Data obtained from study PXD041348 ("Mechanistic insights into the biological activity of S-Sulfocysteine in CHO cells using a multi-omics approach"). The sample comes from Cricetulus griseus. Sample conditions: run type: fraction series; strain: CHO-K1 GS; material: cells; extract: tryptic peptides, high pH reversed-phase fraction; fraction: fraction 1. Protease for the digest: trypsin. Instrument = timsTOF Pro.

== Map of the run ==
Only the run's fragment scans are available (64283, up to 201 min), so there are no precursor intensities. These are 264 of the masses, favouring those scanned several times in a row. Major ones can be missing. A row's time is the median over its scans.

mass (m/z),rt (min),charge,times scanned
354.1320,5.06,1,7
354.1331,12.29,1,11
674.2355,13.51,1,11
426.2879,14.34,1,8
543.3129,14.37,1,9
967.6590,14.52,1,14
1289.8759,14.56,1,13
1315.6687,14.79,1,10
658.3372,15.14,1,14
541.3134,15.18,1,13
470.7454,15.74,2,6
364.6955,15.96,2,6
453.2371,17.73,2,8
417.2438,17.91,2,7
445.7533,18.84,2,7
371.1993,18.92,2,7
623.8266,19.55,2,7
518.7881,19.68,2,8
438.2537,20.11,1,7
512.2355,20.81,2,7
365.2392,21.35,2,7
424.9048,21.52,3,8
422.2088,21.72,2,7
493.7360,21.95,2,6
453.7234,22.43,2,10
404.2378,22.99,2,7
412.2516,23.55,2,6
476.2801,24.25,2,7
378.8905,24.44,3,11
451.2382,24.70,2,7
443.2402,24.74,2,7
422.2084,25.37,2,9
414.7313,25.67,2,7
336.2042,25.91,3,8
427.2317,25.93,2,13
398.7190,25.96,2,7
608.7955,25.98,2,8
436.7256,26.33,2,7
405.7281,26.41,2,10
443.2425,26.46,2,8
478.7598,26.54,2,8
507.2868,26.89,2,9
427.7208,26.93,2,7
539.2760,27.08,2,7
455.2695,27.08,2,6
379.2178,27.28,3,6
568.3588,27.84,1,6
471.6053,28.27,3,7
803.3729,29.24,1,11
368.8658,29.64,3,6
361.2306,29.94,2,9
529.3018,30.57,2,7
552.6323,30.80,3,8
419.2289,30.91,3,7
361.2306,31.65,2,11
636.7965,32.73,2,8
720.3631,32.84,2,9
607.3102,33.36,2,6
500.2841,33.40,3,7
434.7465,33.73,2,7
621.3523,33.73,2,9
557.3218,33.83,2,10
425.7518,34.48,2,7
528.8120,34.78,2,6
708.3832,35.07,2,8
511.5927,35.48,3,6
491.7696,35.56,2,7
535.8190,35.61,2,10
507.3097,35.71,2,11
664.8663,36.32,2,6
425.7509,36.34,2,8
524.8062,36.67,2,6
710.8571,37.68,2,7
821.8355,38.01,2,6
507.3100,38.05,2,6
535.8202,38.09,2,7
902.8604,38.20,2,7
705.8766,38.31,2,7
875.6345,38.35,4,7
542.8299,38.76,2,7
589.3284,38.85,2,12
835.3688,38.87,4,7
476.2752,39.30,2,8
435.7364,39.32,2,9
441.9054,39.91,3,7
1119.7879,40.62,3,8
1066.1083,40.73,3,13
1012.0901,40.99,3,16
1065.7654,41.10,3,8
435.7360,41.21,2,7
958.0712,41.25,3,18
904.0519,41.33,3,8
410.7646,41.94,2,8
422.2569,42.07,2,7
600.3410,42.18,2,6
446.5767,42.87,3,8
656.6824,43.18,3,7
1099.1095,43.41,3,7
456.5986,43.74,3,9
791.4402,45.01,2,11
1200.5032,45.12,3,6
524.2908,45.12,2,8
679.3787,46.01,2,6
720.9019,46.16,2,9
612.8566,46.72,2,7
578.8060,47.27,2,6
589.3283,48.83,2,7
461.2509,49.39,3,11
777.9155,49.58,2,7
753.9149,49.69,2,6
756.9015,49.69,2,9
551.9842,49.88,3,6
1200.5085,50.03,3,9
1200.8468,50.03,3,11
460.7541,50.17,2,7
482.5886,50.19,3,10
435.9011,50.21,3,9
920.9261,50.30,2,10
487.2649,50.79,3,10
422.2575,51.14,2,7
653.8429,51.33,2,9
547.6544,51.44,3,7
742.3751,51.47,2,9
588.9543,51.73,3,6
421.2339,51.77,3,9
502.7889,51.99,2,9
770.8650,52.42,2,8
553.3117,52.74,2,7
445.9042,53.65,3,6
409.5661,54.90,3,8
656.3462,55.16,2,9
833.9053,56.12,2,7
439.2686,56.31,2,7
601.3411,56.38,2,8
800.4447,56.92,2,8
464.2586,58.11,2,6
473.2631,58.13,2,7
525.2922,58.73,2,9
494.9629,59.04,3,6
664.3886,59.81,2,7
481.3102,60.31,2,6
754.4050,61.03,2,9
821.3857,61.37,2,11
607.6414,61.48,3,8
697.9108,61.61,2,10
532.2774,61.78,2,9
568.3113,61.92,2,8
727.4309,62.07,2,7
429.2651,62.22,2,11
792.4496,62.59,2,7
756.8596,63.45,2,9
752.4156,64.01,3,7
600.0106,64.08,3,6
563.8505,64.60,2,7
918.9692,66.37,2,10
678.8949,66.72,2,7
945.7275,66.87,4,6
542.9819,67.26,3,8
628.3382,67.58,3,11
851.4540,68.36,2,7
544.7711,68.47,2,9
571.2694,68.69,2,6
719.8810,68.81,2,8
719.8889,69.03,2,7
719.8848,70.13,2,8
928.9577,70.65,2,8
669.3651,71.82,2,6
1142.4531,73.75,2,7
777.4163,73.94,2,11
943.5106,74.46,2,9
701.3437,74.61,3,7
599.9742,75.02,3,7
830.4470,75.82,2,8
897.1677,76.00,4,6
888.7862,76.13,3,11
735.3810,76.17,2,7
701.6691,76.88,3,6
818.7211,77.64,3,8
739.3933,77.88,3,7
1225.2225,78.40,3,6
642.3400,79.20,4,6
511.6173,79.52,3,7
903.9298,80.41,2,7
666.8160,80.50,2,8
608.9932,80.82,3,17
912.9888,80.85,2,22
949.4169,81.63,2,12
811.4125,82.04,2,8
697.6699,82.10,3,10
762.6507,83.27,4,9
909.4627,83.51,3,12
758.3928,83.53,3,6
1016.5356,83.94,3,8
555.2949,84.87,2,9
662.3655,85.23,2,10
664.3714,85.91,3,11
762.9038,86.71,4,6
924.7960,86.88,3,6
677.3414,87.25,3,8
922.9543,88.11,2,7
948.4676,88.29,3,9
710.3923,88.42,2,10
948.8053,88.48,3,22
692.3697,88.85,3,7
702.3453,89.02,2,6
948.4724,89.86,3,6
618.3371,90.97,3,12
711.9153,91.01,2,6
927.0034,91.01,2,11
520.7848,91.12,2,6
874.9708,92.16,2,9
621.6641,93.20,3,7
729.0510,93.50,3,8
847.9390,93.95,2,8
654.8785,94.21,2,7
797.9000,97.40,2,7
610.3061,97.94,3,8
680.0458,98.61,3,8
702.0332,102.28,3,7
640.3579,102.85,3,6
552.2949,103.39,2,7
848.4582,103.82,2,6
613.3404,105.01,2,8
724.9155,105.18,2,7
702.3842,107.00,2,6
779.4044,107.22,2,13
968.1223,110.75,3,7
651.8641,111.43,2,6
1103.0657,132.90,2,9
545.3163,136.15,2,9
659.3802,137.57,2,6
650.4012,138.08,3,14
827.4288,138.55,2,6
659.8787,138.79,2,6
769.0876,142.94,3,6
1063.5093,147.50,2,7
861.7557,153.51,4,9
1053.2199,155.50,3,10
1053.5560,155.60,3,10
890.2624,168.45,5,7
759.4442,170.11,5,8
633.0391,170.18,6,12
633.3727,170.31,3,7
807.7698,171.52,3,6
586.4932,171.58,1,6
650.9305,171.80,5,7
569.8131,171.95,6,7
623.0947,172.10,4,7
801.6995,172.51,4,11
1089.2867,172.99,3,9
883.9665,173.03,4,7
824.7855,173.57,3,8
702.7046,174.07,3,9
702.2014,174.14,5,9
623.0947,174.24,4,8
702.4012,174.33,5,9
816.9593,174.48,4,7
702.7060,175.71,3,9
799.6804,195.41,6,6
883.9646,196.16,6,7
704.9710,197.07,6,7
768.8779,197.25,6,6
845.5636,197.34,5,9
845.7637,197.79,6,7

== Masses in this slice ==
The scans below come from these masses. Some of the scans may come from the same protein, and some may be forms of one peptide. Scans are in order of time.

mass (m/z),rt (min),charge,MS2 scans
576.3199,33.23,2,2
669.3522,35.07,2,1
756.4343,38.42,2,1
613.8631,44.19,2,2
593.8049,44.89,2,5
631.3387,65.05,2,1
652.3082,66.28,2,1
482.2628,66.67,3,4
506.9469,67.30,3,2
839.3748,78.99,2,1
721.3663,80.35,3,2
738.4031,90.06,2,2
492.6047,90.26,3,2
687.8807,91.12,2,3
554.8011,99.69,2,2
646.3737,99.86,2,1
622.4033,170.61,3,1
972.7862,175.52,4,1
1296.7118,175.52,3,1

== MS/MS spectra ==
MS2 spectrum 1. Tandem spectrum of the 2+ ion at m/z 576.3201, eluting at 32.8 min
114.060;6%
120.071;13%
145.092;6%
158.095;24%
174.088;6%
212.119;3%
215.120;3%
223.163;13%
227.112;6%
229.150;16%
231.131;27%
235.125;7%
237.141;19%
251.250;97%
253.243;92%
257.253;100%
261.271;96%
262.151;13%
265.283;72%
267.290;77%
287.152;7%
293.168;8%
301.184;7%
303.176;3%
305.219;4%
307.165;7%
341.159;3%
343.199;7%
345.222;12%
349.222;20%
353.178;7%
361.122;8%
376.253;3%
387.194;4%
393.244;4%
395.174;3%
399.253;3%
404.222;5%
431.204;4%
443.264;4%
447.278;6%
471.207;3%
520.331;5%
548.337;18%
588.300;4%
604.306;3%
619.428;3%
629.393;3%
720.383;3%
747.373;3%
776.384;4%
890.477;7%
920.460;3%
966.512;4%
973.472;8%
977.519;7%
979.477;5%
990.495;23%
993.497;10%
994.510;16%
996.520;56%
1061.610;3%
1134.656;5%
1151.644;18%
Likeliest peptide: [+304.2071]-AATVQDSR
Probability correct: 0.90
Peak assignments: 158.095 y1-NH3 | 548.337 b3 | 262.151 y2 | 977.519 b7 | 890.477 b6 | 353.178 y6^2 | 776.384 y7 | 629.393 b4-H2O | 376.253 b1 | 604.306 y5

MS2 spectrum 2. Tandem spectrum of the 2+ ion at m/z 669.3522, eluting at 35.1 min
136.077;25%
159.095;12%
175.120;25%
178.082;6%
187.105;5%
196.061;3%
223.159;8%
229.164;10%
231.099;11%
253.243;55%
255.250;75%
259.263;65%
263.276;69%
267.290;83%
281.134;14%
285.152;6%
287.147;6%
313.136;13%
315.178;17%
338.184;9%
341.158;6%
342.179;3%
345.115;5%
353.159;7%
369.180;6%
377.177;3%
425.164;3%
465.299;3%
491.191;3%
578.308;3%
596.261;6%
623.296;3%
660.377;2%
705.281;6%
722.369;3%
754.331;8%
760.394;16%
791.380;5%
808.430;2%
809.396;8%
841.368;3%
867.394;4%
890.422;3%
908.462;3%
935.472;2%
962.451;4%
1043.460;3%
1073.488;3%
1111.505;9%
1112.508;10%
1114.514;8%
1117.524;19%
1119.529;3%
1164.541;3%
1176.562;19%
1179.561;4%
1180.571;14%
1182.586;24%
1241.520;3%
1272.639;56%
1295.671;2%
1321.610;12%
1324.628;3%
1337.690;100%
Likeliest peptide: [+304.2071]-ASDGSSVAPSR
Probability correct: 0.80
Peak assignments: 1337.690 prec | 175.120 y1 | 760.394 y8 | 809.396 b6 | 791.380 b6-H2O | 962.451 y10 | 578.308 b3 | 722.369 b5 | 342.179 y3-NH3 | 908.462 b7

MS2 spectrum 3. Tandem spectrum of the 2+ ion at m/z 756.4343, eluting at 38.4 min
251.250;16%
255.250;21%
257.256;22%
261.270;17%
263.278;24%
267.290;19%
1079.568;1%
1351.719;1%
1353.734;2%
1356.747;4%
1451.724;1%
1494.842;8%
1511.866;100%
Likeliest peptide: [+304.2071]-EREENVK[+304.2071]
Probability correct: 0.60
Peak assignments: 1511.866 prec

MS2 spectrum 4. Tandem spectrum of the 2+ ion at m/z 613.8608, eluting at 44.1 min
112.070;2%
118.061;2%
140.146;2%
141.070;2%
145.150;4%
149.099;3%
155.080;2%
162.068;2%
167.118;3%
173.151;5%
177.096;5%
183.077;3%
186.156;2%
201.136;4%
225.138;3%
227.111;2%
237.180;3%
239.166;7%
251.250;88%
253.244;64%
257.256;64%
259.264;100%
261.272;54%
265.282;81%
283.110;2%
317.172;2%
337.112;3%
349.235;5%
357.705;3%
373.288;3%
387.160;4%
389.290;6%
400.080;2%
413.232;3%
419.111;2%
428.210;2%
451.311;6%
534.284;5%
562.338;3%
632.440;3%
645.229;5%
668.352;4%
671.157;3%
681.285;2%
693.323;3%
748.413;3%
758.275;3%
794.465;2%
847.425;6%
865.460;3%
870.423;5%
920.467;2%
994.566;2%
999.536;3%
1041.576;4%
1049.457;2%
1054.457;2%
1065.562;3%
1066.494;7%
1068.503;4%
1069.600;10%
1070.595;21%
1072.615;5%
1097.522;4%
Likeliest peptide: no reliable match

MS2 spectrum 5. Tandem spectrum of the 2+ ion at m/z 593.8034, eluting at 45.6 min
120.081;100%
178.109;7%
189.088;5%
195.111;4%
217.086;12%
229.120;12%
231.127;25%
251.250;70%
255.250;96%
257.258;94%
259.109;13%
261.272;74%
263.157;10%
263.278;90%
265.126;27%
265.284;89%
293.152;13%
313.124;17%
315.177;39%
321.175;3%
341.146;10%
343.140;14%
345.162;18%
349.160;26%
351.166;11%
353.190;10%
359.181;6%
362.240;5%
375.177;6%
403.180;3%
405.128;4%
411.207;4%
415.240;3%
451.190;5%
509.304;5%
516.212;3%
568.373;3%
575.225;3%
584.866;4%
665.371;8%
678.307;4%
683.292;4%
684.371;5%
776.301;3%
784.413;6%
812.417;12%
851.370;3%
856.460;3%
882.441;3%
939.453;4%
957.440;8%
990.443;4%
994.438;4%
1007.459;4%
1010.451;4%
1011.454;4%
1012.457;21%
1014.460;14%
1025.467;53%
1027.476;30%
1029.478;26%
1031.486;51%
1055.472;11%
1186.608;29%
Likeliest peptide: no peptide assigned

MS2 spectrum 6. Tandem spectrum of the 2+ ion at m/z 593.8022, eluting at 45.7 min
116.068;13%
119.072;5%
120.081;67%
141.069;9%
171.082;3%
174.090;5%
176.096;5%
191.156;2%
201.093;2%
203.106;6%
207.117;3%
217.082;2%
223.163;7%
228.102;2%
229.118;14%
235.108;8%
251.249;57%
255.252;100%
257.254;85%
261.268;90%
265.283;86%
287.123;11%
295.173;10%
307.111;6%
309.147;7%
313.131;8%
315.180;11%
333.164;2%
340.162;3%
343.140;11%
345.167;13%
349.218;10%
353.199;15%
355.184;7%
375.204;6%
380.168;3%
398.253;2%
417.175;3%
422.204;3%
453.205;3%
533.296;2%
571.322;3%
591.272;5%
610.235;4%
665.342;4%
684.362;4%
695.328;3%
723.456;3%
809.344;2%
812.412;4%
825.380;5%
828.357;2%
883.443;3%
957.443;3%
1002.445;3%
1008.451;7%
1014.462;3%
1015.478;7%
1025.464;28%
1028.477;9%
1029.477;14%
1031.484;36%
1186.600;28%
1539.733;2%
Likeliest peptide: [+304.2071]-GFSSEAER
Probability correct: 0.90
Peak assignments: 120.081 imm F | 1186.600 prec | 375.204 y3 | 591.272 y5 | 825.380 y7 | 812.412 b5 | 883.443 b6

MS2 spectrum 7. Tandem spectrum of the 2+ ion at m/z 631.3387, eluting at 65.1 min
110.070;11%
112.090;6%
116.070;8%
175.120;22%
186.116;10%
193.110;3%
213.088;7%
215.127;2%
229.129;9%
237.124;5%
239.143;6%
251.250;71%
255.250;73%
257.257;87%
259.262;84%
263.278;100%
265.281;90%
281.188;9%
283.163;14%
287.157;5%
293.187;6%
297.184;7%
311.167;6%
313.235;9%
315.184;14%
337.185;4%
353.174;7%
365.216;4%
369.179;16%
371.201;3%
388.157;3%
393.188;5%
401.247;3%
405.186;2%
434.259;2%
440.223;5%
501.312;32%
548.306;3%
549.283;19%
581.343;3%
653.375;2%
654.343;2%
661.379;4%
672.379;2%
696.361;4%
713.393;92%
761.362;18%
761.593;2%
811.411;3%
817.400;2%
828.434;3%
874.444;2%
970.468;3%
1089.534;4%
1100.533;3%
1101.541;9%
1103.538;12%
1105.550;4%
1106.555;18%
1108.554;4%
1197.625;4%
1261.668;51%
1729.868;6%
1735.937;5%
Likeliest peptide: [+304.2071]-EDPDLNVR
Probability correct: 0.95
Peak assignments: 713.393 y6 | 1261.668 prec | 501.312 y4 | 175.120 y1 | 549.283 b2 | 761.362 b4 | 696.361 y6-NH3 | 371.201 y3-NH3 | 828.434 y7 | 970.468 b6-H2O | 434.259 b1 | 874.444 b5

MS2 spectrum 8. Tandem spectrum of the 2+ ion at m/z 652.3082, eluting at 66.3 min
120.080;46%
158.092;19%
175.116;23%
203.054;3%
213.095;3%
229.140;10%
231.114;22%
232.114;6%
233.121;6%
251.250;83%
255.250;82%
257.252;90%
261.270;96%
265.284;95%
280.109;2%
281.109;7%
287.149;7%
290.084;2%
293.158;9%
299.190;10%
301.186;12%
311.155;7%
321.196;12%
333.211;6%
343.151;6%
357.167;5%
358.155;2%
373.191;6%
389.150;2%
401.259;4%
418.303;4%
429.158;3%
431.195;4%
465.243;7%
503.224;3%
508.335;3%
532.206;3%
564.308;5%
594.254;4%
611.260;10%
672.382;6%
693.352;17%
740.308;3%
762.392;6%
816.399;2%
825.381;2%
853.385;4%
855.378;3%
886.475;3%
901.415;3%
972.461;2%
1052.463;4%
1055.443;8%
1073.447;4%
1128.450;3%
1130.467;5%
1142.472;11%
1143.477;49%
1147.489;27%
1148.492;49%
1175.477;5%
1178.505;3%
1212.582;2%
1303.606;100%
Likeliest peptide: [+304.2071]-C[+57.0215]VEC[+57.0215]FER
Probability correct: 0.90
Peak assignments: 1303.606 prec | 120.080 imm F | 175.116 y1 | 158.092 y1-NH3 | 693.352 b3 | 611.260 y4 | 465.243 b1 | 564.308 b2 | 853.385 b4 | 740.308 y5

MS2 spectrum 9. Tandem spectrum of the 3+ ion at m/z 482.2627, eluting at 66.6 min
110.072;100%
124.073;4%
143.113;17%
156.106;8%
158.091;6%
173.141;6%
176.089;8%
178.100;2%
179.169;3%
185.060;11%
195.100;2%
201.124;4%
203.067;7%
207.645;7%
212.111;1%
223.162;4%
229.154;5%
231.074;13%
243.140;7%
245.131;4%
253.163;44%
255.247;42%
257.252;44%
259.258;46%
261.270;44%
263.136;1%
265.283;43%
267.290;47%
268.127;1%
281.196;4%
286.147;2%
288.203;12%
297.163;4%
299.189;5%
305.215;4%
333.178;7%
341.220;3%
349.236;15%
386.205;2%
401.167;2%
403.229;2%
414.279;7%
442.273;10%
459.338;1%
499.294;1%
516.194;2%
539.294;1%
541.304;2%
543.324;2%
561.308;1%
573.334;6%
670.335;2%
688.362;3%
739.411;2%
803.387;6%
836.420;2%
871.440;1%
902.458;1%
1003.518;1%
Likeliest peptide: [+304.2071]-HTVDDGLDIR
Probability correct: 0.99
Peak assignments: 110.072 imm H | 288.203 y2 | 442.273 b1 | 414.279 a1 | 803.387 y7 | 158.091 y1-NH3 | 573.334 y5 | 305.215 whole tag | 688.362 y6 | 386.205 y3-NH3 | 739.411 b4-H2O | 543.324 b2 | 403.229 y3 | 401.167 int DDGL | 902.458 y8

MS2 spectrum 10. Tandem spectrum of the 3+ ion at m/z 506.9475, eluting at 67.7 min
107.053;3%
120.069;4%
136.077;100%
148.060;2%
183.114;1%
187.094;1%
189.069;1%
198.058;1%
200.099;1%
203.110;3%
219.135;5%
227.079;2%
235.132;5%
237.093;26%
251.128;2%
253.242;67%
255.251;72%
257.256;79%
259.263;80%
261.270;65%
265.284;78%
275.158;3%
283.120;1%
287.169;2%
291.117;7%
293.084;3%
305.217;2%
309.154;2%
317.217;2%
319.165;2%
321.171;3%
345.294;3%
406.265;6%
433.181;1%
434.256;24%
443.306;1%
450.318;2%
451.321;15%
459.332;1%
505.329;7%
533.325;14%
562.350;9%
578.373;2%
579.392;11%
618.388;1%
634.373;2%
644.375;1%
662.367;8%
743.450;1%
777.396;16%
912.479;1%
Likeliest peptide: [+304.2071]-EVEDYQK[+304.2071]
Probability correct: 0.95
Peak assignments: 136.077 imm Y | 434.256 b1 | 777.396 b4 | 451.321 y1 | 533.325 b2 | 562.350 y2-NH3 | 662.367 b3 | 505.329 a2 | 406.265 a1 | 634.373 a3 | 305.217 whole tag

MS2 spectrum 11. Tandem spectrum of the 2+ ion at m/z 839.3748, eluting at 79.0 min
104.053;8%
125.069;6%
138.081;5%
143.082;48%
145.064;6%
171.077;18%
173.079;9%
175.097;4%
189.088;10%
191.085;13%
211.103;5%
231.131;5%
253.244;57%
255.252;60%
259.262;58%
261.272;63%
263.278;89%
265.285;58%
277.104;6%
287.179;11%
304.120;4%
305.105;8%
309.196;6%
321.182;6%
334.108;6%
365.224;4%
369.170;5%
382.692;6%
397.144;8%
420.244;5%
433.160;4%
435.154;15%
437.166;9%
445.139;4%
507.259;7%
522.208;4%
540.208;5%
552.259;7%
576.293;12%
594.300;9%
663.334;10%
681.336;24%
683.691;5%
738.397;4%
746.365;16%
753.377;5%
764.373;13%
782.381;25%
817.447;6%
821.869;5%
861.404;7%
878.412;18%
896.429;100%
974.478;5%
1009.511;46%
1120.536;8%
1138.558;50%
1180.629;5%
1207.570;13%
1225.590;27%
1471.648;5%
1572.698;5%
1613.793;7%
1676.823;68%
Likeliest peptide: [+304.2071]-DSSSTNLESMDTS
Probability correct: 0.99
Peak assignments: 896.429 b6 | 1138.558 b8 | 1009.511 b7 | 1225.590 b9 | 782.381 b5 | 681.336 b4 | 878.412 b6-H2O | 435.154 y4-H2O | 764.373 b5-H2O | 1207.570 b9-H2O | 576.293 b3-H2O | 189.088 y2-H2O | 663.334 b4-H2O | 594.300 b3 | 1120.536 b8-H2O | 104.053 imm M | 334.108 int SMD | 420.244 b1 | 1471.648 b11 | 1572.698 b12 | 304.120 y3-H2O

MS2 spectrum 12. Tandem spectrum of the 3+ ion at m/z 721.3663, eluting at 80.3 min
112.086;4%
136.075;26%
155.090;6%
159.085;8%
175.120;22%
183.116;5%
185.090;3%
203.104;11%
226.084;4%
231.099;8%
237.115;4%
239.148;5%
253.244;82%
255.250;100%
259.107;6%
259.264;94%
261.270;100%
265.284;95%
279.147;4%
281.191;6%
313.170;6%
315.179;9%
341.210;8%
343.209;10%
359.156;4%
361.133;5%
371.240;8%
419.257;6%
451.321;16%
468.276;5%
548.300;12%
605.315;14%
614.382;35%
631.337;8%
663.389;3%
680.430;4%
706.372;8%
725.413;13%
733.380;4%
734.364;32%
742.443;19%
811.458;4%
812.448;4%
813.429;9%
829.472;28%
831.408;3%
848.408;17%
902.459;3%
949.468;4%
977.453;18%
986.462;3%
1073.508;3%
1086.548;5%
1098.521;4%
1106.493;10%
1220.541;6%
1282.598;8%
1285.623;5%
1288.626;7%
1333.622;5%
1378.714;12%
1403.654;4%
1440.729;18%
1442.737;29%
Likeliest peptide: [+304.2071]-NEGENEENLSQYK[+304.2071]
Probability correct: 0.99
Peak assignments: 614.382 y2 | 734.364 b4 | 829.472 y4 | 136.075 imm Y | 742.443 y3 | 977.453 b6 | 848.408 b5 | 451.321 y1 | 605.315 b3 | 725.413 y3-NH3 | 548.300 b2 | 1106.493 b7 | 706.372 a4 | 1220.541 b8 | 419.257 b1 | 1333.622 b9 | 812.448 y4-NH3 | 811.458 y4-H2O

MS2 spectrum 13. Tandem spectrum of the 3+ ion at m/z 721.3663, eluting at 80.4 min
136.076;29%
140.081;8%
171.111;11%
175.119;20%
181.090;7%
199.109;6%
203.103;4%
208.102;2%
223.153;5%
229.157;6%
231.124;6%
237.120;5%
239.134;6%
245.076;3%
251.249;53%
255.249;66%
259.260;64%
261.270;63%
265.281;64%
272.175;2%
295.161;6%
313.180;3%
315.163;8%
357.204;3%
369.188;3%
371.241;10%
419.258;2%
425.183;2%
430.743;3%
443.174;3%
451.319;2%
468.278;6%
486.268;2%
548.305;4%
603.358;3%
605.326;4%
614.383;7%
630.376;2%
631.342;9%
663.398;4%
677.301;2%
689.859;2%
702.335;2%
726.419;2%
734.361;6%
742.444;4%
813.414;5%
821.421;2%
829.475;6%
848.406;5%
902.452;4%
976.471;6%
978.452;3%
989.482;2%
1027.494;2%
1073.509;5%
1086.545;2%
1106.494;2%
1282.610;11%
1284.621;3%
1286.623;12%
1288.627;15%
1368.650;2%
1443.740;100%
Same precursor as scan 12 and at about the same time. Recurring here: that scan's b3, b4, b5, b7, y1, y2, y3 and y4.
Likeliest peptide: [+304.2071]-NEGENEENLSQYK[+304.2071]
Probability correct: 0.90
Peak assignments: 136.076 imm Y | 614.383 y2 | 734.361 b4 | 829.475 y4 | 848.406 b5 | 548.305 b2 | 742.444 y3 | 605.326 b3 | 419.258 b1 | 1106.494 b7 | 451.319 y1

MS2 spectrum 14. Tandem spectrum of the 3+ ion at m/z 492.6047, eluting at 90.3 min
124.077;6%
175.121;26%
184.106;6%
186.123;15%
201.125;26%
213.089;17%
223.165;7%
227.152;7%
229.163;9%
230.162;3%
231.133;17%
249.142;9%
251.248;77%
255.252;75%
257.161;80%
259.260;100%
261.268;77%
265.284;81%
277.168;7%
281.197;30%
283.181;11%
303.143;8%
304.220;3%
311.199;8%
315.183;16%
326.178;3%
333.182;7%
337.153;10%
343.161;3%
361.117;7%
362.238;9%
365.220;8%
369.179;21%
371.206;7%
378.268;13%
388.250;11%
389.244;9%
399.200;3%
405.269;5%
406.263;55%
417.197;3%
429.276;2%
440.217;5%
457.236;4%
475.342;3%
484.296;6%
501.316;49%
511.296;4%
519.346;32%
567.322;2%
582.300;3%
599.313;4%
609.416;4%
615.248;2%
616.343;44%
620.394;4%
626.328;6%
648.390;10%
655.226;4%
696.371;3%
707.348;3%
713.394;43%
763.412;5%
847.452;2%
Compared with scan 7, this peptide measures about 214.13 Da heavier. The peaks in common include scan 7's y1, y4 and y6. Moved by the same mass: that scan's b1 to 648.390 (b3 here), b2 to 763.412 (b4 here).
Likeliest peptide: [+304.2071]-TLEDPDLNVR
Probability correct: 0.99
Peak assignments: 257.161 y2-NH3 | 406.263 b1 | 501.316 y4 | 616.343 y5 | 713.394 y6 | 519.346 b2 | 175.121 y1 | 378.268 a1 | 648.390 b3 | 371.206 y3-NH3 | 763.412 b4 | 440.217 int PDLN | 620.394 a3 | 599.313 y5-NH3 | 696.371 y6-NH3 | 343.161 int DLN

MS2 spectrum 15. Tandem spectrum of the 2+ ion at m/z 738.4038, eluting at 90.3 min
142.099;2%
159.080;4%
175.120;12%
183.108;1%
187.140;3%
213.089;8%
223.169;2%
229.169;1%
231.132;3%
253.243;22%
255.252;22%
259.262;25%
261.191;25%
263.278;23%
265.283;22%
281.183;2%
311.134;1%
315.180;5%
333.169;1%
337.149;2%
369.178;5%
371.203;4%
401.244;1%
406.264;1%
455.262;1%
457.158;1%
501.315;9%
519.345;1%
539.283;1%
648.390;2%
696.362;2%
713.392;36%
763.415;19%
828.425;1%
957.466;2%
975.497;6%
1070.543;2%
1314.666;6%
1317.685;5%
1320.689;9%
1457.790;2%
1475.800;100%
Same neutral mass as scan 14, at another charge and at about the same time. Recurring here: that scan's b1, b2, b3, b4, y1, y4 and y6.
Likeliest peptide: [+304.2071]-TLEDPDLNVR
Probability correct: 0.99
Peak assignments: 1475.800 prec | 713.392 y6 | 763.415 b4 | 175.120 y1 | 501.315 y4 | 975.497 b6 | 371.203 y3-NH3 | 648.390 b3 | 957.466 y8 | 1070.543 y9 | 696.362 y6-NH3 | 828.425 y7 | 519.345 b2 | 406.264 b1 | 457.158 int EDPD | 539.283 int PDLNV

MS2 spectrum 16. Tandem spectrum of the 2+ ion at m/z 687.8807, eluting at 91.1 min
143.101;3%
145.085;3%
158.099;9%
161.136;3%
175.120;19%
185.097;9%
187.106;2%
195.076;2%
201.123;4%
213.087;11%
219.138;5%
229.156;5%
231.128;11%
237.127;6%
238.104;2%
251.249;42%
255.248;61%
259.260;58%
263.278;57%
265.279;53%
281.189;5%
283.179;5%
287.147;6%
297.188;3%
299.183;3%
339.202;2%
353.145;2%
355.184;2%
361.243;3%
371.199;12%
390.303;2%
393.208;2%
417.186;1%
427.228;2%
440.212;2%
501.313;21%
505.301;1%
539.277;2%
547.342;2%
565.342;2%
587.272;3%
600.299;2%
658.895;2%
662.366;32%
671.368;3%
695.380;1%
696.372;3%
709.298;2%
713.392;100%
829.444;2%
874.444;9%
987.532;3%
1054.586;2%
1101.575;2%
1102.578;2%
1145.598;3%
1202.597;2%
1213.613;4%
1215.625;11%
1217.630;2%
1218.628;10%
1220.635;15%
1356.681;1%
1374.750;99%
Relative to scan 14, the neutral mass is about 101.05 Da lighter. Recurring here: that scan's y1, y4 and y6. Shifted by that mass: scan 14's b3 to 547.342 (b2 here), b4 to 662.366 (b3 here).
Likeliest peptide: [+304.2071]-LEDPDLNVR
Probability correct: 0.98
Peak assignments: 713.392 y6 | 1374.750 prec | 662.366 b3 | 501.313 y4 | 175.120 y1 | 371.199 y3-NH3 | 874.444 b5 | 696.372 y6-NH3 | 987.532 b6 | 440.212 int PDLN | 1102.578 b7 iso1 | 547.342 b2 | 1101.575 b7 | 390.303 a1 | 695.380 y6-H2O

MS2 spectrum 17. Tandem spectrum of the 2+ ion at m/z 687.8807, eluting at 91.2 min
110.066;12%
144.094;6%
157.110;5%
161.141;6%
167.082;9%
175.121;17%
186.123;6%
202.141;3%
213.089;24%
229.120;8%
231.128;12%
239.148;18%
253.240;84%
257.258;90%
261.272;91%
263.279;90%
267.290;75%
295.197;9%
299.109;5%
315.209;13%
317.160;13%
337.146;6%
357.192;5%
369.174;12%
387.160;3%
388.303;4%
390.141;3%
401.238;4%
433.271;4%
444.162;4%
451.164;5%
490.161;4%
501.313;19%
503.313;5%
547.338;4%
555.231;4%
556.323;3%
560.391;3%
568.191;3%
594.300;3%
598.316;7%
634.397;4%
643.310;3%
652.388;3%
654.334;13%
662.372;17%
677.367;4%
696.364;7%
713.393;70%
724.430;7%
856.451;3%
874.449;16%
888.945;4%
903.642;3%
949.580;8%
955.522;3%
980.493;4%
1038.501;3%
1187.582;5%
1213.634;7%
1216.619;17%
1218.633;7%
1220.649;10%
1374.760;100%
Same precursor as scan 16 and at about the same time. Shared peaks include that scan's b2, b3, b5, y1, y4 and y6.
Likeliest peptide: [+304.2071]-LEDPDLNVR
Probability correct: 0.95
Peak assignments: 1374.760 prec | 713.393 y6 | 501.313 y4 | 175.121 y1 | 662.372 b3 | 874.449 b5 | 696.364 y6-NH3 | 157.110 y1-H2O | 547.338 b2 | 856.451 b5-H2O

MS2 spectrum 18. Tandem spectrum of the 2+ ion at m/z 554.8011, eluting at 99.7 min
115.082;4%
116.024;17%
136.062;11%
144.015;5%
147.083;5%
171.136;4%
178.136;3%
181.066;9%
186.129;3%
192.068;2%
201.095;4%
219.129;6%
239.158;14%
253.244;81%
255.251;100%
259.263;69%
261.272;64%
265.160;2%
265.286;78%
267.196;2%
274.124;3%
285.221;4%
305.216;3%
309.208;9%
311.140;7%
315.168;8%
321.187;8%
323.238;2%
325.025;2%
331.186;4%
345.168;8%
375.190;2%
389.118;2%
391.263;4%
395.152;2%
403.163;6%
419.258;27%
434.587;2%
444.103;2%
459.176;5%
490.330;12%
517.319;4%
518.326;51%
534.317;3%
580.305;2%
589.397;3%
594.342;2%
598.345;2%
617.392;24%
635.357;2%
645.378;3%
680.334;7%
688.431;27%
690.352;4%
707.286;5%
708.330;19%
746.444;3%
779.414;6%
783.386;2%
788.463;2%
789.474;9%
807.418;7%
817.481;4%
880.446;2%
Likeliest peptide: [+304.2071]-NVVAEC[+57.0215]L
Probability correct: 0.95
Peak assignments: 518.326 b2 | 419.258 b1 | 688.431 b4 | 617.392 b3 | 490.330 a2 | 403.163 y3-H2O | 391.263 a1 | 817.481 b5 | 690.352 y6 | 305.216 whole tag | 274.124 y2-H2O | 589.397 a3

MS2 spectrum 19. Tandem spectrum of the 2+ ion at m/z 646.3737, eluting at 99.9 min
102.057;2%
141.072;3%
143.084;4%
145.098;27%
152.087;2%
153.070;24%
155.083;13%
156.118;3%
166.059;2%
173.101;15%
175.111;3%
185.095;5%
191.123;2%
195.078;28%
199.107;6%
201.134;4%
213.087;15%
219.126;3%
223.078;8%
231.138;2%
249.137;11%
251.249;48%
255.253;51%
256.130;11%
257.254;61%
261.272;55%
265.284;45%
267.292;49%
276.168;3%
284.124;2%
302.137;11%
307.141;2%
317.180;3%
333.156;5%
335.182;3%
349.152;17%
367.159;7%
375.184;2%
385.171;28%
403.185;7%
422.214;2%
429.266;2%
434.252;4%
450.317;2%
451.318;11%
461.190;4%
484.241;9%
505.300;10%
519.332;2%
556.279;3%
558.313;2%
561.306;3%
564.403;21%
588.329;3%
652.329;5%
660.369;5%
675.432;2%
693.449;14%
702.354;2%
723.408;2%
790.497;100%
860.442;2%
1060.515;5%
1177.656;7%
Likeliest peptide: [+42.0106]-STATVPELK[+304.2071]
Probability correct: 0.99
Peak assignments: 790.497 y4 | 385.171 b4-H2O | 564.403 y2 | 213.087 b2-H2O | 693.449 y3 | 302.137 b3 | 451.318 y1 | 484.241 b5-H2O | 403.185 b4 | 284.124 b3-H2O | 675.432 y3-H2O

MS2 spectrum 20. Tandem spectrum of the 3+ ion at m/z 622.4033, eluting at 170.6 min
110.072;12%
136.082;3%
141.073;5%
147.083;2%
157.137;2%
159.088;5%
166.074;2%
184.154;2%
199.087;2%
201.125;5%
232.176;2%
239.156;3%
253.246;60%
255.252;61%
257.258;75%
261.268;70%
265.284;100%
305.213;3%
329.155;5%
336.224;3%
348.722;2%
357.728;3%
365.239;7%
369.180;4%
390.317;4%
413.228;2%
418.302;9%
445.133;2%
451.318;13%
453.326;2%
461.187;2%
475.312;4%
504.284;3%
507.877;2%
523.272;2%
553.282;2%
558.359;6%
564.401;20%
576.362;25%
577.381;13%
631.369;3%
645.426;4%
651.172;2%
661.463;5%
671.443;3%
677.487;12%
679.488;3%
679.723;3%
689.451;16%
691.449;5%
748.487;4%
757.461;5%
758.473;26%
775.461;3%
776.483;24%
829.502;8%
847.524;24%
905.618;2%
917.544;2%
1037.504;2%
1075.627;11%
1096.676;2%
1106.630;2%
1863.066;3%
Likeliest peptide: [+304.2071]-LGTLSALDILIK[+304.2071]
Probability correct: 0.99
Peak assignments: 758.473 b5-H2O | 576.362 b3 | 776.483 b5 | 847.524 b6 | 564.401 y2 | 689.451 b4 | 451.318 y1 | 677.487 y3 | 1075.627 b8 | 418.302 b1 | 829.502 b6-H2O | 558.359 b3-H2O | 748.487 a5 | 475.312 b2 | 645.426 y9^2 | 671.443 b4-H2O | 305.213 whole tag

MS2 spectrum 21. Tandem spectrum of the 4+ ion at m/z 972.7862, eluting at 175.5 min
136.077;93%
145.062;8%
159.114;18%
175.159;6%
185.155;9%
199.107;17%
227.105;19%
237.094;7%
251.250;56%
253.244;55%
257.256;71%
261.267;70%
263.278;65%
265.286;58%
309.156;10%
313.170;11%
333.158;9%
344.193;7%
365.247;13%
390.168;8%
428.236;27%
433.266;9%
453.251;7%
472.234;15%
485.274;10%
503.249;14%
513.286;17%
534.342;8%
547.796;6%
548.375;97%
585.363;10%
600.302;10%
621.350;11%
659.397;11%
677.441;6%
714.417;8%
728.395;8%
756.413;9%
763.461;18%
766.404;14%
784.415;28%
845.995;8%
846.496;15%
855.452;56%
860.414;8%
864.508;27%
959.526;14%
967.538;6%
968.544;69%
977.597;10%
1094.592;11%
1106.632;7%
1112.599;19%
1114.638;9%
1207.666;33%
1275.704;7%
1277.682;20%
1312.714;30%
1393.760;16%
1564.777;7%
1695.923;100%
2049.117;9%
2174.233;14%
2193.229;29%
Likeliest peptide: [+304.2071]-SAASYALGSISVGNLPEYLPFVLQEITSQPK[+304.2071]
Probability correct: 0.90
Peak assignments: 1695.923 b15 | 548.375 y2 | 136.077 imm Y | 968.544 b7 | 855.452 b6 | 1207.666 b10-H2O | 1312.714 b11 | 2193.229 y16 | 784.415 b5 | 864.508 y5 | 1112.599 b9 | 227.105 int PE | 763.461 y4 | 199.107 int PE-CO | 1393.760 b12-H2O | 846.496 y5-H2O | 503.249 int LPEY | 766.404 b5-H2O | 1094.592 b9-H2O | 659.397 y3-NH3 | 621.350 b4 | 977.597 y6 | 600.302 int PEYLP | 845.995 y12^2 | 390.168 int PEY | 145.062 int GS | 1106.632 y7

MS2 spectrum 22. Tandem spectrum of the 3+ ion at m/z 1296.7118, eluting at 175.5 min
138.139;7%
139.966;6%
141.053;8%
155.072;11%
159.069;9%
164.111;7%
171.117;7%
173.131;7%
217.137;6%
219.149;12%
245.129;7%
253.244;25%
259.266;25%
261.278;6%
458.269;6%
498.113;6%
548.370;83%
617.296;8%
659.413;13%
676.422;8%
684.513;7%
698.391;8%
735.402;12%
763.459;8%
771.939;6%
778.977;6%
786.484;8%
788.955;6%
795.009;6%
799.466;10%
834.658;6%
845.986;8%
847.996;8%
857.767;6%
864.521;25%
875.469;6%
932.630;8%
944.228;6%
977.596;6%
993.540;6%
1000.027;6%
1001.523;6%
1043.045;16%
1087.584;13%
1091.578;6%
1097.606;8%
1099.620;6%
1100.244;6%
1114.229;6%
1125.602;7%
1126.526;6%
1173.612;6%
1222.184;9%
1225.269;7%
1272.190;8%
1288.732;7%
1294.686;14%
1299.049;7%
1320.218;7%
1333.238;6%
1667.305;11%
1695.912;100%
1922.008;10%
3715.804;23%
Same neutral mass as scan 21, in a different charge state and at about the same time. Recurring here: that scan's b15, y2, y4, y6 and y12^2.
Likeliest peptide: [+304.2071]-SAASYALGSISVGNLPEYLPFVLQEITSQPK[+304.2071]
Probability correct: 0.90
Peak assignments: 1695.912 b15 | 548.370 y2 | 1294.686 b11-H2O | 1922.008 b17 | 763.459 y4 | 676.422 y3 | 845.986 y12^2 | 788.955 y11-NH3^2 | 977.596 y6

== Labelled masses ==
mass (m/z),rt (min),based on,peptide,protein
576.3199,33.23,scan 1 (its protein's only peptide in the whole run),[+304.2071]-AATVQDSR,RRP15-like protein (G3GRE9) (rests on one peptide)
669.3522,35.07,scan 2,[+304.2071]-ASDGSSVAPSR (uncertain),"Mitochondrial ribosomal protein S35 (A0A8C2MKH3), if the peptide is right"
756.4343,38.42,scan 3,[+304.2071]-EREENVK[+304.2071] (uncertain),"Cand1, if the peptide is right"
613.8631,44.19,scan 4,unassigned,-
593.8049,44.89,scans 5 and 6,[+304.2071]-GFSSEAER,Ttc27
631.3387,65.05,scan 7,[+304.2071]-EDPDLNVR,Cand1
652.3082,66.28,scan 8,[+304.2071]-C[+57.0215]VEC[+57.0215]FER,Ttc27
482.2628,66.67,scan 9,[+304.2071]-HTVDDGLDIR,Cand1
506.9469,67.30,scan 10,[+304.2071]-EVEDYQK[+304.2071],Mitochondrial ribosomal protein S35 (A0A8C2MKH3)
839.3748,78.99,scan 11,[+304.2071]-DSSSTNLESMDTS,Cand1
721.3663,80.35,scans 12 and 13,[+304.2071]-NEGENEENLSQYK[+304.2071],Mitochondrial ribosomal protein S35 (A0A8C2MKH3)
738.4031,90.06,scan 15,[+304.2071]-TLEDPDLNVR,Cand1
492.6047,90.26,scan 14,[+304.2071]-TLEDPDLNVR,Cand1
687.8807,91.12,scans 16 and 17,[+304.2071]-LEDPDLNVR,Cand1
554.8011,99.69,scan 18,[+304.2071]-NVVAEC[+57.0215]L,Cand1
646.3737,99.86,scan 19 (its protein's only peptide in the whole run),[+42.0106]-STATVPELK[+304.2071],Nudt16l1 (rests on one peptide)
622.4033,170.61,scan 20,[+304.2071]-LGTLSALDILIK[+304.2071],Cand1
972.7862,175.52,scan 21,[+304.2071]-SAASYALGSISVGNLPEYLPFVLQEITSQPK[+304.2071],Cand1
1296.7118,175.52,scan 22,[+304.2071]-SAASYALGSISVGNLPEYLPFVLQEITSQPK[+304.2071],Cand1

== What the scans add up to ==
- Scans 6 and 8: 2 peptides of Tetratricopeptide repeat protein 27 (Ttc27, A0A9J7GCC2). These scans cover residues 15-22 and 550-556 of its 847 residues.
- Scans 7, 9, 11, 14, 15, 16, 17, 18, 20, 21 and 22: 8 peptides of Cullin-associated NEDD8-dissociated protein 1 isoform X2 (Cand1, A0A9J7F529). These scans cover residues 668-679, 874-904, 949-955, 1014-1023, 1073-1082 and 1218-1230 of its 1230 residues. Scan 3 may belong here too.
- Scans 10, 12 and 13: 2 peptides of Mitochondrial ribosomal protein S35 (A0A8C2MKH3). These scans cover residues 286-292 and 299-311 of its 321 residues. Scan 2 may belong here too.